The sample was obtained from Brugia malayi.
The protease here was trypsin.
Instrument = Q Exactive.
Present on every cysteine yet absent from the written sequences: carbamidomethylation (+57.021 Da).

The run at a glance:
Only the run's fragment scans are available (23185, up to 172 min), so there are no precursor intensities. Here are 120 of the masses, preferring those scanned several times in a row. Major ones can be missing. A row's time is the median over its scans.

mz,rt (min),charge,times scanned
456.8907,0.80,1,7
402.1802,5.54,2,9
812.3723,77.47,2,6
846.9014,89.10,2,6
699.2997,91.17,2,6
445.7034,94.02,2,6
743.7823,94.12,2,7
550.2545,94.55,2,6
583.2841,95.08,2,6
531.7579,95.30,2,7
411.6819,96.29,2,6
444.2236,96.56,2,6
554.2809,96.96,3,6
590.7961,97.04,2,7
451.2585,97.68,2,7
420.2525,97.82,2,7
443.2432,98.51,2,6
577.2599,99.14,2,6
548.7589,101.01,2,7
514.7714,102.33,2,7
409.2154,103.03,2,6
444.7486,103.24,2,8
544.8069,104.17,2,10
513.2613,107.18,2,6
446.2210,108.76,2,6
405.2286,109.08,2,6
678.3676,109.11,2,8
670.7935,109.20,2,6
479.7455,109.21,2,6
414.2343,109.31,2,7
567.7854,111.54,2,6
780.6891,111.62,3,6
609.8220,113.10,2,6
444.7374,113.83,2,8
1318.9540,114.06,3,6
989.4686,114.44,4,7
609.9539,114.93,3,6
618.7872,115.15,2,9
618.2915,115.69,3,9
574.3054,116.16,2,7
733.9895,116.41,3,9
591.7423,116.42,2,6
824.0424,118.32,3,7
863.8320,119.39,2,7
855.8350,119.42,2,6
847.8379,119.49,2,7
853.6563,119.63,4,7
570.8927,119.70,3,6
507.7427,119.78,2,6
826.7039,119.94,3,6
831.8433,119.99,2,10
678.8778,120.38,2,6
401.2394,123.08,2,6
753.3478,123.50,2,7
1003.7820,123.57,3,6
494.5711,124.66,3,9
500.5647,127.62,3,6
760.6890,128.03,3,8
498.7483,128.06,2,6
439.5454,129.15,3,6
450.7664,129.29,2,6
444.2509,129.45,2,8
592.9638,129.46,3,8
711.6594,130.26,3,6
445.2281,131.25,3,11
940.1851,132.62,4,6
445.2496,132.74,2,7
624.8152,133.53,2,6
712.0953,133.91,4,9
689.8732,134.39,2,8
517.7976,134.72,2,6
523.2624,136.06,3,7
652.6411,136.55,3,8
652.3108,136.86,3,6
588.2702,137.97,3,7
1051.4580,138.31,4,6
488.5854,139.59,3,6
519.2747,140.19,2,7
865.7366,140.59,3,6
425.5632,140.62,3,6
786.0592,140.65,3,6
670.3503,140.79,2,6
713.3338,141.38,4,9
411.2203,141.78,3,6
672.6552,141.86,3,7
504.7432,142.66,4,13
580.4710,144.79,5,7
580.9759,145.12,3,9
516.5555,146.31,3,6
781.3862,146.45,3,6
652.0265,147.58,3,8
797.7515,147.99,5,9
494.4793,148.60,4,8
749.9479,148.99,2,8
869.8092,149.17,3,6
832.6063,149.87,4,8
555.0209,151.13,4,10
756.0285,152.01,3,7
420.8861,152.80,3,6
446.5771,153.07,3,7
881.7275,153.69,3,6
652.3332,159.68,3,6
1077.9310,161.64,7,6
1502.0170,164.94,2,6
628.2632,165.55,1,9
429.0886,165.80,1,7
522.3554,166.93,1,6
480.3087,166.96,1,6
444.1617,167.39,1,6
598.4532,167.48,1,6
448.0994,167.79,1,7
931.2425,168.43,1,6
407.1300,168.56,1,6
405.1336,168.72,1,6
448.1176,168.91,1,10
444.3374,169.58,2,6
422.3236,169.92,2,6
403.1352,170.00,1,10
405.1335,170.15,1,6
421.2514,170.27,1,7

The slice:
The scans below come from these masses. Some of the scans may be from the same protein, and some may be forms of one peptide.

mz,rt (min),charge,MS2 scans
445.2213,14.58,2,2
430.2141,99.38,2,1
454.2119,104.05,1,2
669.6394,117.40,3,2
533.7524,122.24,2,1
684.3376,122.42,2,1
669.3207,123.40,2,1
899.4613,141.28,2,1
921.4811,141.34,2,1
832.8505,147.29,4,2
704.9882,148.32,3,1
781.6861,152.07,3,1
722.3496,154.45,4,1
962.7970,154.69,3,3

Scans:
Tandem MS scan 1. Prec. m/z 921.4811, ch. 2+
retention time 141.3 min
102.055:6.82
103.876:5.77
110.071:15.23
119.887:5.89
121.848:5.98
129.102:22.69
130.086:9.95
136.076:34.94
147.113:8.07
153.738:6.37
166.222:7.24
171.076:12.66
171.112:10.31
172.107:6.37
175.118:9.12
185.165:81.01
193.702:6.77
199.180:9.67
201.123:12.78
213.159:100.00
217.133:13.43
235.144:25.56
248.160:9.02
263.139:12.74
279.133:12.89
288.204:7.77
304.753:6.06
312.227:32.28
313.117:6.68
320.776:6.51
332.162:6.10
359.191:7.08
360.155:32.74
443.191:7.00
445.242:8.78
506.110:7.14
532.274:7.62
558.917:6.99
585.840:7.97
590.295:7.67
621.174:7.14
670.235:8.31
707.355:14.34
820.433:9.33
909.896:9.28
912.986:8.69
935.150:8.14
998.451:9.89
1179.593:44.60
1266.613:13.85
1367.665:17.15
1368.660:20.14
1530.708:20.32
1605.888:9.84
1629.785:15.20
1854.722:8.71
Fragment ions: 147.113 [y1], 248.160 [y2], 707.355 [y6], 820.433 [y7], 1179.593 [y10], 590.295 [y10^2+], 1266.613 [y11], 1367.665 [y12], 1530.708 [y13], 1629.785 [y14], 213.159 [b2], 312.227 [b3], 129.102 [y1-18], 130.086 [y1-17], 359.191 [y3-18], 185.165 [a2], 235.144 [internal VY-28], 263.139 [internal VY], 332.162 [internal SPF], 360.155 [internal PFD], 102.055 [immonium E], 136.076 [immonium Y], 1368.660 [y12 isotope]
Match: IVVYTSPFDLTQTETK
Match confidence: 0.99
Close rivals: none

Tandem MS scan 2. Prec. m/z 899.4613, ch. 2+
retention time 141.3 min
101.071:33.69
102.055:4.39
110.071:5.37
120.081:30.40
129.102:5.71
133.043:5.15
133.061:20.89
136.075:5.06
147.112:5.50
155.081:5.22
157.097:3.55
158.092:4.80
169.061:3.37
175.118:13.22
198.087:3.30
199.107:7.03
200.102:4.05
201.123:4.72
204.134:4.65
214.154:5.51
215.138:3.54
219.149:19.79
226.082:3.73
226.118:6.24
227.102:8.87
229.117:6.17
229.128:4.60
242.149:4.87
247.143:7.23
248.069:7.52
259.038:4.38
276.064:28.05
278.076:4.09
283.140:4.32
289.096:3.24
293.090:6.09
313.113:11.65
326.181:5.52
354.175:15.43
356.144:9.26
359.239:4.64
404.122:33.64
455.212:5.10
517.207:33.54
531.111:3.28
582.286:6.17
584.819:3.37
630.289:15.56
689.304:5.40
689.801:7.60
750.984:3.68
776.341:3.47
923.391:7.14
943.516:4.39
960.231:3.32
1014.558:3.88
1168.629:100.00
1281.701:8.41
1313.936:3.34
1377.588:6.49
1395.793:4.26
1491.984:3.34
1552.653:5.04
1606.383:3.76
Fragment ions: 175.118 [y1], 359.239 [y3], 943.516 [y9], 1014.558 [y10], 1168.629 [y12], 584.819 [y12^2+], 1281.701 [y13], 276.064 [b2], 404.122 [b3], 517.207 [b4], 630.289 [b5], 158.092 [y1-17], 229.128 [y2-17], 248.069 [a2], 155.081 [internal PG], 200.102 [internal AGA], 201.123 [internal VE-28], 214.154 [internal QL-28], 226.118 [internal PGA], 229.117 [internal VE], 242.149 [internal QL], 283.140 [internal PGAG], 289.096 [internal CQ], 354.175 [internal PGAGA], 101.071 [immonium Q], 102.055 [immonium E], 133.043 [immonium C(cam)]
Match: DCQLLPGAGAVEVELAR
Match confidence: 0.99
Close rivals: none

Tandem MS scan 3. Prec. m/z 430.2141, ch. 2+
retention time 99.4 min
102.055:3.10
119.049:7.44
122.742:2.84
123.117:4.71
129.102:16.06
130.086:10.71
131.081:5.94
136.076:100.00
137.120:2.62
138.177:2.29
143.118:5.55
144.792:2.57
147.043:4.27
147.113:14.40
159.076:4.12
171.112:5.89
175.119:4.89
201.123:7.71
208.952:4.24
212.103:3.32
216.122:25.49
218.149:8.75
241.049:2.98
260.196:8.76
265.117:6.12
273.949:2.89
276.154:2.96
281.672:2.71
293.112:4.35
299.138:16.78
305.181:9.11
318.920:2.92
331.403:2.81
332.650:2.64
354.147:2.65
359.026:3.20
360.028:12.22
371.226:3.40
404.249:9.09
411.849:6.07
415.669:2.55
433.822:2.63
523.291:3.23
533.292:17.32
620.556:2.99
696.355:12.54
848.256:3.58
Fragment ions: 147.113 [y1], 218.149 [y2], 305.181 [y3], 404.249 [y4], 533.292 [y5], 696.355 [y6], 129.102 [y1-18], 130.086 [y1-17], 201.123 [y2-17], 299.138 [a2], 131.081 [internal SA-28], 159.076 [internal SA], 265.117 [internal YE-28], 293.112 [internal YE], 102.055 [immonium E], 136.076 [immonium Y]
Match: YYEVSAK
Match confidence: 0.99
Close rivals: none

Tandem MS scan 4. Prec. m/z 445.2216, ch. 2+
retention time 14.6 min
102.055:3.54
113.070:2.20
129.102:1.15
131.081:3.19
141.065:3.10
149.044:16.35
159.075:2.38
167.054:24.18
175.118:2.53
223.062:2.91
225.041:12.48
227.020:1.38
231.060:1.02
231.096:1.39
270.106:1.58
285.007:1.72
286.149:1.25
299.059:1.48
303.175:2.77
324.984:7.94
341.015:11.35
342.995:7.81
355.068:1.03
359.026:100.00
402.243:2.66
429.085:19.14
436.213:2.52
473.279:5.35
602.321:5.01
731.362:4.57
Fragment ions: 175.118 [y1], 303.175 [y2], 402.243 [y3], 473.279 [y4], 602.321 [y5], 731.362 [y6], 159.075 [b2], 286.149 [y2-17], 141.065 [b2-18], 270.106 [b3-18], 131.081 [a2], 436.213 [parent-18^2+], 102.055 [immonium E]
Match: GTEEAVQR
Match confidence: 0.90
Close rivals: none

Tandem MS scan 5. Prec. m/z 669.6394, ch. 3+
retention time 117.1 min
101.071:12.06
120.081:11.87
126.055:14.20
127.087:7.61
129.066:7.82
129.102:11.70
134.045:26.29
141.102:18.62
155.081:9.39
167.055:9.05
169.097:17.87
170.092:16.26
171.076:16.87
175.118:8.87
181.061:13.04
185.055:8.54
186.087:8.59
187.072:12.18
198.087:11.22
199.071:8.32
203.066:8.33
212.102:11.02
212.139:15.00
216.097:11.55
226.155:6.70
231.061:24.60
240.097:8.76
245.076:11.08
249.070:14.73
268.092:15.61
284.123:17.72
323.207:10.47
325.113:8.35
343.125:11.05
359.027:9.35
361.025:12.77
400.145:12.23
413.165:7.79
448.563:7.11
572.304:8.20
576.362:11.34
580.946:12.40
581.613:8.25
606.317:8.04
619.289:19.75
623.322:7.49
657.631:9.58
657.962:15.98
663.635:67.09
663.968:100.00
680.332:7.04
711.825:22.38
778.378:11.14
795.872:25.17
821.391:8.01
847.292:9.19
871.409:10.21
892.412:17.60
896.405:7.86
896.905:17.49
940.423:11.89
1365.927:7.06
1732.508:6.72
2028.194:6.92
Fragment ions: 134.045 [y1], 249.070 [y2], 847.292 [y8], 711.825 [y13^2+], 795.872 [y15^2+], 896.405 [y18^2+], 216.097 [b2], 231.061 [y2-18], 198.087 [b2-18], 199.071 [b2-17], 343.125 [b4-17], 400.145 [b5-17], 821.391 [b9-17], 778.378 [b16-17^2+], 871.409 [b18-17^2+], 101.071 [a1], 663.635 [parent-18^3+], 663.968 [parent-17^3+], 127.087 [internal GP-28], 141.102 [internal PA-28], 155.081 [internal GP], 169.097 [internal PA], 187.072 [internal AD], 212.102 [internal GGP], 226.155 [internal PK], 245.076 [internal DE], 284.123 [internal PAD], 323.207 [internal PPK], 413.165 [internal PADE], 576.362 [internal PRPPK]
Match: QSSGGPAPRPPKPADEADDD
Match confidence: 0.90
Close rivals: none

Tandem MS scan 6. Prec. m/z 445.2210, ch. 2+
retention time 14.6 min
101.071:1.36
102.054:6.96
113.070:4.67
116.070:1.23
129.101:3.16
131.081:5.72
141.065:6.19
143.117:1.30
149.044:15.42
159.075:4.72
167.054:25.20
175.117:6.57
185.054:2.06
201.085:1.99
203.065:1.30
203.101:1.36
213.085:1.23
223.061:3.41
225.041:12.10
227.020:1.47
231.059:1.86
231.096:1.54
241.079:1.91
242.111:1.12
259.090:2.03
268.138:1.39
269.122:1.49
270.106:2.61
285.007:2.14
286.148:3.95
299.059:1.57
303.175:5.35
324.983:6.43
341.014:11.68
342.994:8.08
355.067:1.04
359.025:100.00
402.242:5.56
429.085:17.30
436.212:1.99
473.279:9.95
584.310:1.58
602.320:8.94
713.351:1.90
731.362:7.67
Same precursor as scan 4 and at about the same time. Recurring here: scan 4's b2, y1, y2, y3, y4, y5 and y6.
Fragment ions: 175.117 [y1], 303.175 [y2], 402.242 [y3], 473.279 [y4], 602.320 [y5], 731.362 [y6], 159.075 [b2], 286.148 [y2-17], 584.310 [y5-18], 713.351 [y6-18], 141.065 [b2-18], 270.106 [b3-18], 131.081 [a2], 436.212 [parent-18^2+], 101.071 [immonium Q], 102.054 [immonium E]
Match: GTEEAVQR
Match confidence: 0.99
Close rivals: none

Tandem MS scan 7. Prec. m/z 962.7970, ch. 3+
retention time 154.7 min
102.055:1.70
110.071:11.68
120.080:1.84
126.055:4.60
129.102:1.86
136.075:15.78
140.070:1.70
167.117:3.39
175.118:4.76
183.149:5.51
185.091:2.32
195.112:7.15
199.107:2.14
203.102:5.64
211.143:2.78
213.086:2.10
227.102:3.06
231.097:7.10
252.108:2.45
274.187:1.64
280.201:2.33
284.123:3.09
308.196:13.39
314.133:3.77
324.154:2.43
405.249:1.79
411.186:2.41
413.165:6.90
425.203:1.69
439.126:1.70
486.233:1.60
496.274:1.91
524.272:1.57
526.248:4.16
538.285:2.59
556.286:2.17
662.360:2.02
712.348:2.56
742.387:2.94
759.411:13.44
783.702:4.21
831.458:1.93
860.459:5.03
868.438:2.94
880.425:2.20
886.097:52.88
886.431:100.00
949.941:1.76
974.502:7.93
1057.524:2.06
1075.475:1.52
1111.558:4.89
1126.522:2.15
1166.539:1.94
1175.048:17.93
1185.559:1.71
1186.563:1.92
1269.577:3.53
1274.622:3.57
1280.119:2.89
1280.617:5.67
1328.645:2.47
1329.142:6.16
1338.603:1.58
Fragment ions: 175.118 [y1], 274.187 [y2], 662.360 [y5], 759.411 [y6], 860.459 [y7], 974.502 [y8], 1111.558 [y9], 556.286 [y9^2+], 1274.622 [y10], 1126.522 [y18^2+], 1175.048 [y19^2+], 1280.119 [y21^2+], 1328.645 [y22^2+], 886.097 [y22^3+], 231.097 [b2], 425.203 [b4], 538.285 [b5], 742.387 [y6-17], 1166.539 [y19-17^2+], 213.086 [b2-18], 203.102 [a2], 308.196 [internal PPL], 314.133 [internal PES], 324.154 [internal EPP], 405.249 [internal PPLP], 411.186 [internal PPES], 439.126 [internal YCD], 486.233 [internal PPQY], 524.272 [internal PPESL], 102.055 [immonium E], 110.071 [immonium H], 136.075 [immonium Y], 886.431 [y22^3+ isotope], 1280.617 [y21^2+ isotope], 1329.142 [y22^2+ isotope]
Match: TEPPLPPESLYCDIYHNTPPQYVR
Match confidence: 0.99
Close rivals: none

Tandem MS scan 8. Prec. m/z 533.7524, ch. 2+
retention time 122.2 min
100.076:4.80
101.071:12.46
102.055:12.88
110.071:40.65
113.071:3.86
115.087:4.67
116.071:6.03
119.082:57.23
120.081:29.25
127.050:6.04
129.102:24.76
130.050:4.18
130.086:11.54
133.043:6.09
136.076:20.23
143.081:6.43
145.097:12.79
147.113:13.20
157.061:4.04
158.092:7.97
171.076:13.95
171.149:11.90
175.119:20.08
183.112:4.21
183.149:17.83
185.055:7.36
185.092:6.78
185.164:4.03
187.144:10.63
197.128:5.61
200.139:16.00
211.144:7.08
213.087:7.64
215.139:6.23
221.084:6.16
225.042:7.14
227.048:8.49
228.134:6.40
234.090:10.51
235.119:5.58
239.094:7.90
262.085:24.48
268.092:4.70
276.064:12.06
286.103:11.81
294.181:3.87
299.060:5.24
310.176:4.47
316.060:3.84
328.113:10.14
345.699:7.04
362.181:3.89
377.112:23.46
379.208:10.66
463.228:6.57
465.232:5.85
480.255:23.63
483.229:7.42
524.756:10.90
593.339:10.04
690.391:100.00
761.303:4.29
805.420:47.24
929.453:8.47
Fragment ions: 175.119 [y1], 379.208 [y3], 480.255 [y4], 593.339 [y5], 690.391 [y6], 345.699 [y6^2+], 805.420 [y7], 483.229 [y8^2+], 262.085 [b2], 377.112 [b3], 158.092 [y1-17], 362.181 [y3-17], 463.228 [y4-17], 234.090 [a2], 183.149 [internal PI-28], 185.092 [internal DP-28], 187.144 [internal IT-28], 197.128 [internal IT-18], 211.144 [internal PI], 213.087 [internal DP], 215.139 [internal IT], 276.064 [internal CD], 120.081 [immonium F], 133.043 [immonium C(cam)]
Match: TCDPITGFR
Match confidence: 0.99
Close rivals: none

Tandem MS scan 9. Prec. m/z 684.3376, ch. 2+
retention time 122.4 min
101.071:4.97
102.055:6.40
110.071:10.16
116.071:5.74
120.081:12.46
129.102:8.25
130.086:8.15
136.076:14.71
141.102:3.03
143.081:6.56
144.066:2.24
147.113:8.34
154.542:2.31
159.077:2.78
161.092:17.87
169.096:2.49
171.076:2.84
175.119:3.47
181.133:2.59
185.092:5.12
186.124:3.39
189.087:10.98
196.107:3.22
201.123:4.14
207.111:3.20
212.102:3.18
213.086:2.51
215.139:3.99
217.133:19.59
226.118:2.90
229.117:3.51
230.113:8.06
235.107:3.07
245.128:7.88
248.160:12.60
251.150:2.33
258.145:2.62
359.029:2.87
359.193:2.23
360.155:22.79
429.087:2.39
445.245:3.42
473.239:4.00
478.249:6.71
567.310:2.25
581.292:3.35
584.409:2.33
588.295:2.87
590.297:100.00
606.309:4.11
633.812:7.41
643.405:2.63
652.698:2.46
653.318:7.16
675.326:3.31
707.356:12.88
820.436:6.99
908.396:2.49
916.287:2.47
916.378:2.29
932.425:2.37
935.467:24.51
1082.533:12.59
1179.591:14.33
Relative to scan 1, this peptide measures about 474.29 Da lighter. The peaks in common include scan 1's y1, y2, y6, y7, y10 and y10^2+.
Fragment ions: 147.113 [y1], 248.160 [y2], 478.249 [y4], 606.309 [y5], 707.356 [y6], 820.436 [y7], 935.467 [y8], 1082.533 [y9], 1179.591 [y10], 590.297 [y10^2+], 633.812 [y11^2+], 189.087 [b2], 129.102 [y1-18], 130.086 [y1-17], 359.193 [y3-18], 588.295 [y5-18], 581.292 [y10-18^2+], 171.076 [b2-18], 161.092 [a2], 258.145 [a3], 675.326 [parent-18^2+], 185.092 [internal SP], 201.123 [internal DL-28], 212.102 [internal TQ-18], 215.139 [internal LT], 217.133 [internal PF-28], 229.117 [internal DL], 230.113 [internal TQ], 245.128 [internal PF], 360.155 [internal PFD], 473.239 [internal PFDL], 101.071 [immonium Q], 102.055 [immonium E], 120.081 [immonium F]
Match: TSPFDLTQTETK
Match confidence: 0.99
Close rivals: none

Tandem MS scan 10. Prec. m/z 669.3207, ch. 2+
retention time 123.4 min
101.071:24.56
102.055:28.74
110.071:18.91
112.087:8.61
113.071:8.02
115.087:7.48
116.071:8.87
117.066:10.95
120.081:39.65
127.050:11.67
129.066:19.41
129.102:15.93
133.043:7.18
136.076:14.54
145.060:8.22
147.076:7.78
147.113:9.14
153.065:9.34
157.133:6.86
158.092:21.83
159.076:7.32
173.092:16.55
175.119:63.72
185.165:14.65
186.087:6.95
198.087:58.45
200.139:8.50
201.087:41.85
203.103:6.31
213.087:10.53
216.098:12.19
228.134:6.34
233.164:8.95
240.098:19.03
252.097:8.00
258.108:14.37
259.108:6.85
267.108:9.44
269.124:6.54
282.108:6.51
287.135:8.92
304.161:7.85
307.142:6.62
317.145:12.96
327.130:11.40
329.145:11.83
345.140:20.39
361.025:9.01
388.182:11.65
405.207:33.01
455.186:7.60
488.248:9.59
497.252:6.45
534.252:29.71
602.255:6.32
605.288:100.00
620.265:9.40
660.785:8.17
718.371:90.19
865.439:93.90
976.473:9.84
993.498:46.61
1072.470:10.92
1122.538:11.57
Fragment ions: 175.119 [y1], 304.161 [y2], 405.207 [y3], 534.252 [y4], 605.288 [y5], 718.371 [y6], 865.439 [y7], 993.498 [y8], 497.252 [y8^2+], 1122.538 [y9], 145.060 [b2], 216.098 [b3], 345.140 [b4], 620.265 [b6], 158.092 [y1-17], 287.135 [y2-17], 388.182 [y3-17], 976.473 [y8-17], 488.248 [y8-18^2+], 127.050 [b2-18], 198.087 [b3-18], 327.130 [b4-18], 455.186 [b5-18], 602.255 [b6-18], 117.066 [a2], 317.145 [a4], 159.076 [internal SA], 173.092 [internal AE-28], 201.087 [internal AE], 240.098 [internal EQ-18], 258.108 [internal EQ], 329.145 [internal AEQ], 101.071 [immonium Q], 102.055 [immonium E], 112.087 [immonium R-17], 120.081 [immonium F]
Match: GSAEQFIAETER
Match confidence: 0.99
Close rivals: none

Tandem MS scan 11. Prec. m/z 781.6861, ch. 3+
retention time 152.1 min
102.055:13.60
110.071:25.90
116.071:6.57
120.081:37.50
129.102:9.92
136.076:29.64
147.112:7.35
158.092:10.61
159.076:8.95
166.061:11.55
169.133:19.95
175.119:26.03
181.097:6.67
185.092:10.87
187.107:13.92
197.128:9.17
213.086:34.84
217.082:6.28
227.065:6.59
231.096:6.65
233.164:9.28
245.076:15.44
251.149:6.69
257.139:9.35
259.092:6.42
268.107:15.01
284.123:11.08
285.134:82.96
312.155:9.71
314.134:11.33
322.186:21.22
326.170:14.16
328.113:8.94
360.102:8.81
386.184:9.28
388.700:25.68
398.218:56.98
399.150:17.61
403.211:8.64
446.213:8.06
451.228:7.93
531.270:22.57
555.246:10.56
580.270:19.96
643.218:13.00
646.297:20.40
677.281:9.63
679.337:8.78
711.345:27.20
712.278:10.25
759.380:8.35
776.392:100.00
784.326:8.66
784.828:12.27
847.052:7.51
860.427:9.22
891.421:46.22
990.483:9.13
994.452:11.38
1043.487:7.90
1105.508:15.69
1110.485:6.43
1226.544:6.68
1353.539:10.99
Fragment ions: 175.119 [y1], 322.186 [y2], 451.228 [y3], 580.270 [y4], 679.337 [y5], 776.392 [y6], 388.700 [y6^2+], 891.421 [y7], 446.213 [y7^2+], 990.483 [y8], 1105.508 [y9], 285.134 [b2], 398.218 [b3], 711.345 [b6], 994.452 [b9], 555.246 [b10^2+], 1353.539 [b12], 677.281 [b12^2+], 784.326 [b14^2+], 158.092 [y1-17], 257.139 [a2], 169.133 [internal PV-28], 185.092 [internal DP-28], 197.128 [internal PV], 213.086 [internal DP], 217.082 [internal TD], 227.065 [internal DE-18], 231.096 [internal EE-28], 245.076 [internal DE], 251.149 [internal HI], 259.092 [internal EE], 284.123 [internal PDA], 312.155 [internal VDP], 314.134 [internal PTD], 326.170 [internal PVE], 328.113 [internal DPD], 360.102 [internal DED], 399.150 [internal DPDA], 643.218 [internal PDADED], 102.055 [immonium E], 110.071 [immonium H], 120.081 [immonium F], 784.828 [b14^2+ isotope]
Match: FHIPTDPDADEDVDPVEEFR
Match confidence: 0.99
Close rivals: none

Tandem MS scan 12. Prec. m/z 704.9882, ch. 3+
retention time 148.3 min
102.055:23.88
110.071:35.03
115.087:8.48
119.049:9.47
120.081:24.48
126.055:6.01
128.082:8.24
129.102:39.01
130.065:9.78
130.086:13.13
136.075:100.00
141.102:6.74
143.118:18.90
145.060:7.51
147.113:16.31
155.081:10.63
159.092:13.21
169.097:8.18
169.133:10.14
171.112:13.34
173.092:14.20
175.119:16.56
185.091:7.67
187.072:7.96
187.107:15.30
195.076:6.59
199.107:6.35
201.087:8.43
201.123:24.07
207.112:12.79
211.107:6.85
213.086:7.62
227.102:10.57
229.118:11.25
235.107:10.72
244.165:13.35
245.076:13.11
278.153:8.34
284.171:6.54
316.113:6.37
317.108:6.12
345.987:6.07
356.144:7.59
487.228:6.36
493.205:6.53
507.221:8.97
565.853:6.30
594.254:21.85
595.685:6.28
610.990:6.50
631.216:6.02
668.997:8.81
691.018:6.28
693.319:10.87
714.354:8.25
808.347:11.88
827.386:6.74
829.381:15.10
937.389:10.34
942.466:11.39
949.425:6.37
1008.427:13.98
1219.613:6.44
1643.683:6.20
Fragment ions: 147.113 [y1], 278.153 [y2], 507.221 [y4], 594.254 [y5], 693.319 [y6], 808.347 [y7], 937.389 [y8], 1008.427 [y9], 487.228 [b4], 714.354 [b7], 829.381 [b8], 942.466 [b9], 129.102 [y1-18], 130.086 [y1-17], 145.060 [a2], 316.113 [internal AED], 317.108 [internal SDN], 102.055 [immonium E], 136.075 [immonium Y], 159.092 [immonium W]
Match: GDKWAGVDIYAEDVSDNMK
Match confidence: 0.99
Close rivals: none

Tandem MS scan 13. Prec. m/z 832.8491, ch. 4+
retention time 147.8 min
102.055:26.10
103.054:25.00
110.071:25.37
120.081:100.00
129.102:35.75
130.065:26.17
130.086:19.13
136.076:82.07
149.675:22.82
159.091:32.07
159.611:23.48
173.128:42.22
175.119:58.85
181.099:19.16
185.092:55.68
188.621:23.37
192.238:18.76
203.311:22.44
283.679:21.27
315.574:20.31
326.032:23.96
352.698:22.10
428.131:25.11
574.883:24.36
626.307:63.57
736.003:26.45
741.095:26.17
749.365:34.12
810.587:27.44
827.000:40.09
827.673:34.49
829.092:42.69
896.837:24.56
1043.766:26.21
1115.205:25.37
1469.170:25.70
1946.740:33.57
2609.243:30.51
Fragment ions: none made
Match: unassigned

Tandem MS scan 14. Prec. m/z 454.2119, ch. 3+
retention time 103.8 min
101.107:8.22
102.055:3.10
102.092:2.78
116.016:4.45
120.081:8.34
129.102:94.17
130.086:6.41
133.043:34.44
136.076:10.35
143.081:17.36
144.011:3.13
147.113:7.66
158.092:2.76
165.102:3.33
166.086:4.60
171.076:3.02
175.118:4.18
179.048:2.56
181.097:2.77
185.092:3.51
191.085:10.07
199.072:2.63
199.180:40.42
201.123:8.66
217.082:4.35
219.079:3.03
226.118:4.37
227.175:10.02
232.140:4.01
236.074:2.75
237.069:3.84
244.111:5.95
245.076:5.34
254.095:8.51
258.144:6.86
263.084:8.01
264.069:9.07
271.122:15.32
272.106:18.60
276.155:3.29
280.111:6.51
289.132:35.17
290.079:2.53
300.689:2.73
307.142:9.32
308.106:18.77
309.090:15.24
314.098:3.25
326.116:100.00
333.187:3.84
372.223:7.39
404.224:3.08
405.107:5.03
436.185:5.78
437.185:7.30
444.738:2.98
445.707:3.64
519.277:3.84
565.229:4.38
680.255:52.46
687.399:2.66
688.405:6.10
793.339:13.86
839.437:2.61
Fragment ions: none made
Match: not identified

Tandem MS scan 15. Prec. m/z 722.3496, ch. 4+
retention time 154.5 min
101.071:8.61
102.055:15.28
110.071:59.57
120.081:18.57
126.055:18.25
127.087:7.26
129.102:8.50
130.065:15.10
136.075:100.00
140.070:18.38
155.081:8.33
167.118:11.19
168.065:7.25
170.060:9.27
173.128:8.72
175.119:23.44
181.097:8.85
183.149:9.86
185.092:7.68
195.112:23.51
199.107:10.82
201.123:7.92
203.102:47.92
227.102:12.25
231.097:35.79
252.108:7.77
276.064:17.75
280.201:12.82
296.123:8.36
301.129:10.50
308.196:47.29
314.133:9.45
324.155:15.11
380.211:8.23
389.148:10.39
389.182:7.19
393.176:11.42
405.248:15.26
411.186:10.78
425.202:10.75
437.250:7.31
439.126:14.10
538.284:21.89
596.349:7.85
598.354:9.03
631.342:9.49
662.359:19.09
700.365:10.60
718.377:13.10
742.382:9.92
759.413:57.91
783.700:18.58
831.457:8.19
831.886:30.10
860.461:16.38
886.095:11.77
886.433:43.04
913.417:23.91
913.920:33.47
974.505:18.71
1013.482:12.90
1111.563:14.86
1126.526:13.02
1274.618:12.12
The same neutral mass as scan 7, at another charge and at about the same time. Shared peaks include that scan's y5, y6, y7, y8, y9, y10, y18^2+ and y22^3+.
Fragment ions: 175.119 [y1], 437.250 [y3], 662.359 [y5], 759.413 [y6], 380.211 [y6^2+], 860.461 [y7], 974.505 [y8], 1111.563 [y9], 1274.618 [y10], 831.886 [y13^2+], 913.417 [y14^2+], 1013.482 [y16^2+], 1126.526 [y18^2+], 783.700 [y19^3+], 886.095 [y22^3+], 231.097 [b2], 425.202 [b4], 538.284 [b5], 742.382 [y6-17], 203.102 [a2], 167.118 [internal PP-28], 173.128 [internal SL-28], 181.097 [internal TP-18], 195.112 [internal PP], 199.107 [internal TP], 201.123 [internal SL], 227.102 [internal EP], 252.108 [internal HN], 276.064 [internal CD], 296.123 [internal PES-18], 301.129 [internal YH], 308.196 [internal PPL], 314.133 [internal PES], 324.155 [internal EPP], 389.148 [internal CDI], 389.182 [internal PQY], 405.248 [internal PPLP], 411.186 [internal PPES], 439.126 [internal YCD], 631.342 [internal PPLPPE], 101.071 [immonium Q], 102.055 [immonium E], 110.071 [immonium H], 136.075 [immonium Y], 913.920 [y14^2+ isotope]
Match: TEPPLPPESLYCDIYHNTPPQYVR
Match confidence: 0.99
Close rivals: none

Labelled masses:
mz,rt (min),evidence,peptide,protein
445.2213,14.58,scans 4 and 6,GTEEAVQR,bma-cct-8
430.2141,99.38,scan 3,YYEVSAK,Bma-rab-7
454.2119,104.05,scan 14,unknown,-
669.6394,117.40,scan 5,QSSGGPAPRPPKPADEADDD,bma-cct-8
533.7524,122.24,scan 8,TCDPITGFR,bma-pdha-1.2
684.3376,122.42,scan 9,TSPFDLTQTETK,bma-cct-8
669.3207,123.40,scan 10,GSAEQFIAETER,T-complex protein 1 subunit eta (A0A8L7SQF4)
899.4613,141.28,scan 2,DCQLLPGAGAVEVELAR,bma-cct-8
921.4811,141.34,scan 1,IVVYTSPFDLTQTETK,bma-cct-8
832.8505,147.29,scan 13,unknown,-
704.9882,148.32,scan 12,GDKWAGVDIYAEDVSDNMK,T-complex protein 1 subunit eta (A0A8L7SQF4)
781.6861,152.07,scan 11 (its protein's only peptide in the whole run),FHIPTDPDADEDVDPVEEFR,FACT complex subunit SSRP1 (A0A0K0J6D4) (rests on one peptide)
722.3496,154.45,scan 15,TEPPLPPESLYCDIYHNTPPQYVR,bma-pdha-1.2
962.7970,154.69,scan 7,TEPPLPPESLYCDIYHNTPPQYVR,bma-pdha-1.2

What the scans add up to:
- Scans 1, 2, 4, 5, 6 and 9: 5 peptides of T-complex protein 1 subunit theta (bma-cct-8, A0A0J9Y538). These scans cover residues 23-30, 239-254, 405-421 and 527-546 of its 546 residues.
- Scans 7, 8 and 15: 2 peptides of Pyruvate dehydrogenase E1 component subunit alpha (bma-pdha-1.2, A0A0I9N8T4). These scans cover residues 312-320 and 354-377 of its 403 residues.
- Scans 10 and 12: 2 peptides of T-complex protein 1 subunit eta (Bm1_22985, A0A8L7SQF4). These scans cover residues 374-385 and 469-487 of its 532 residues.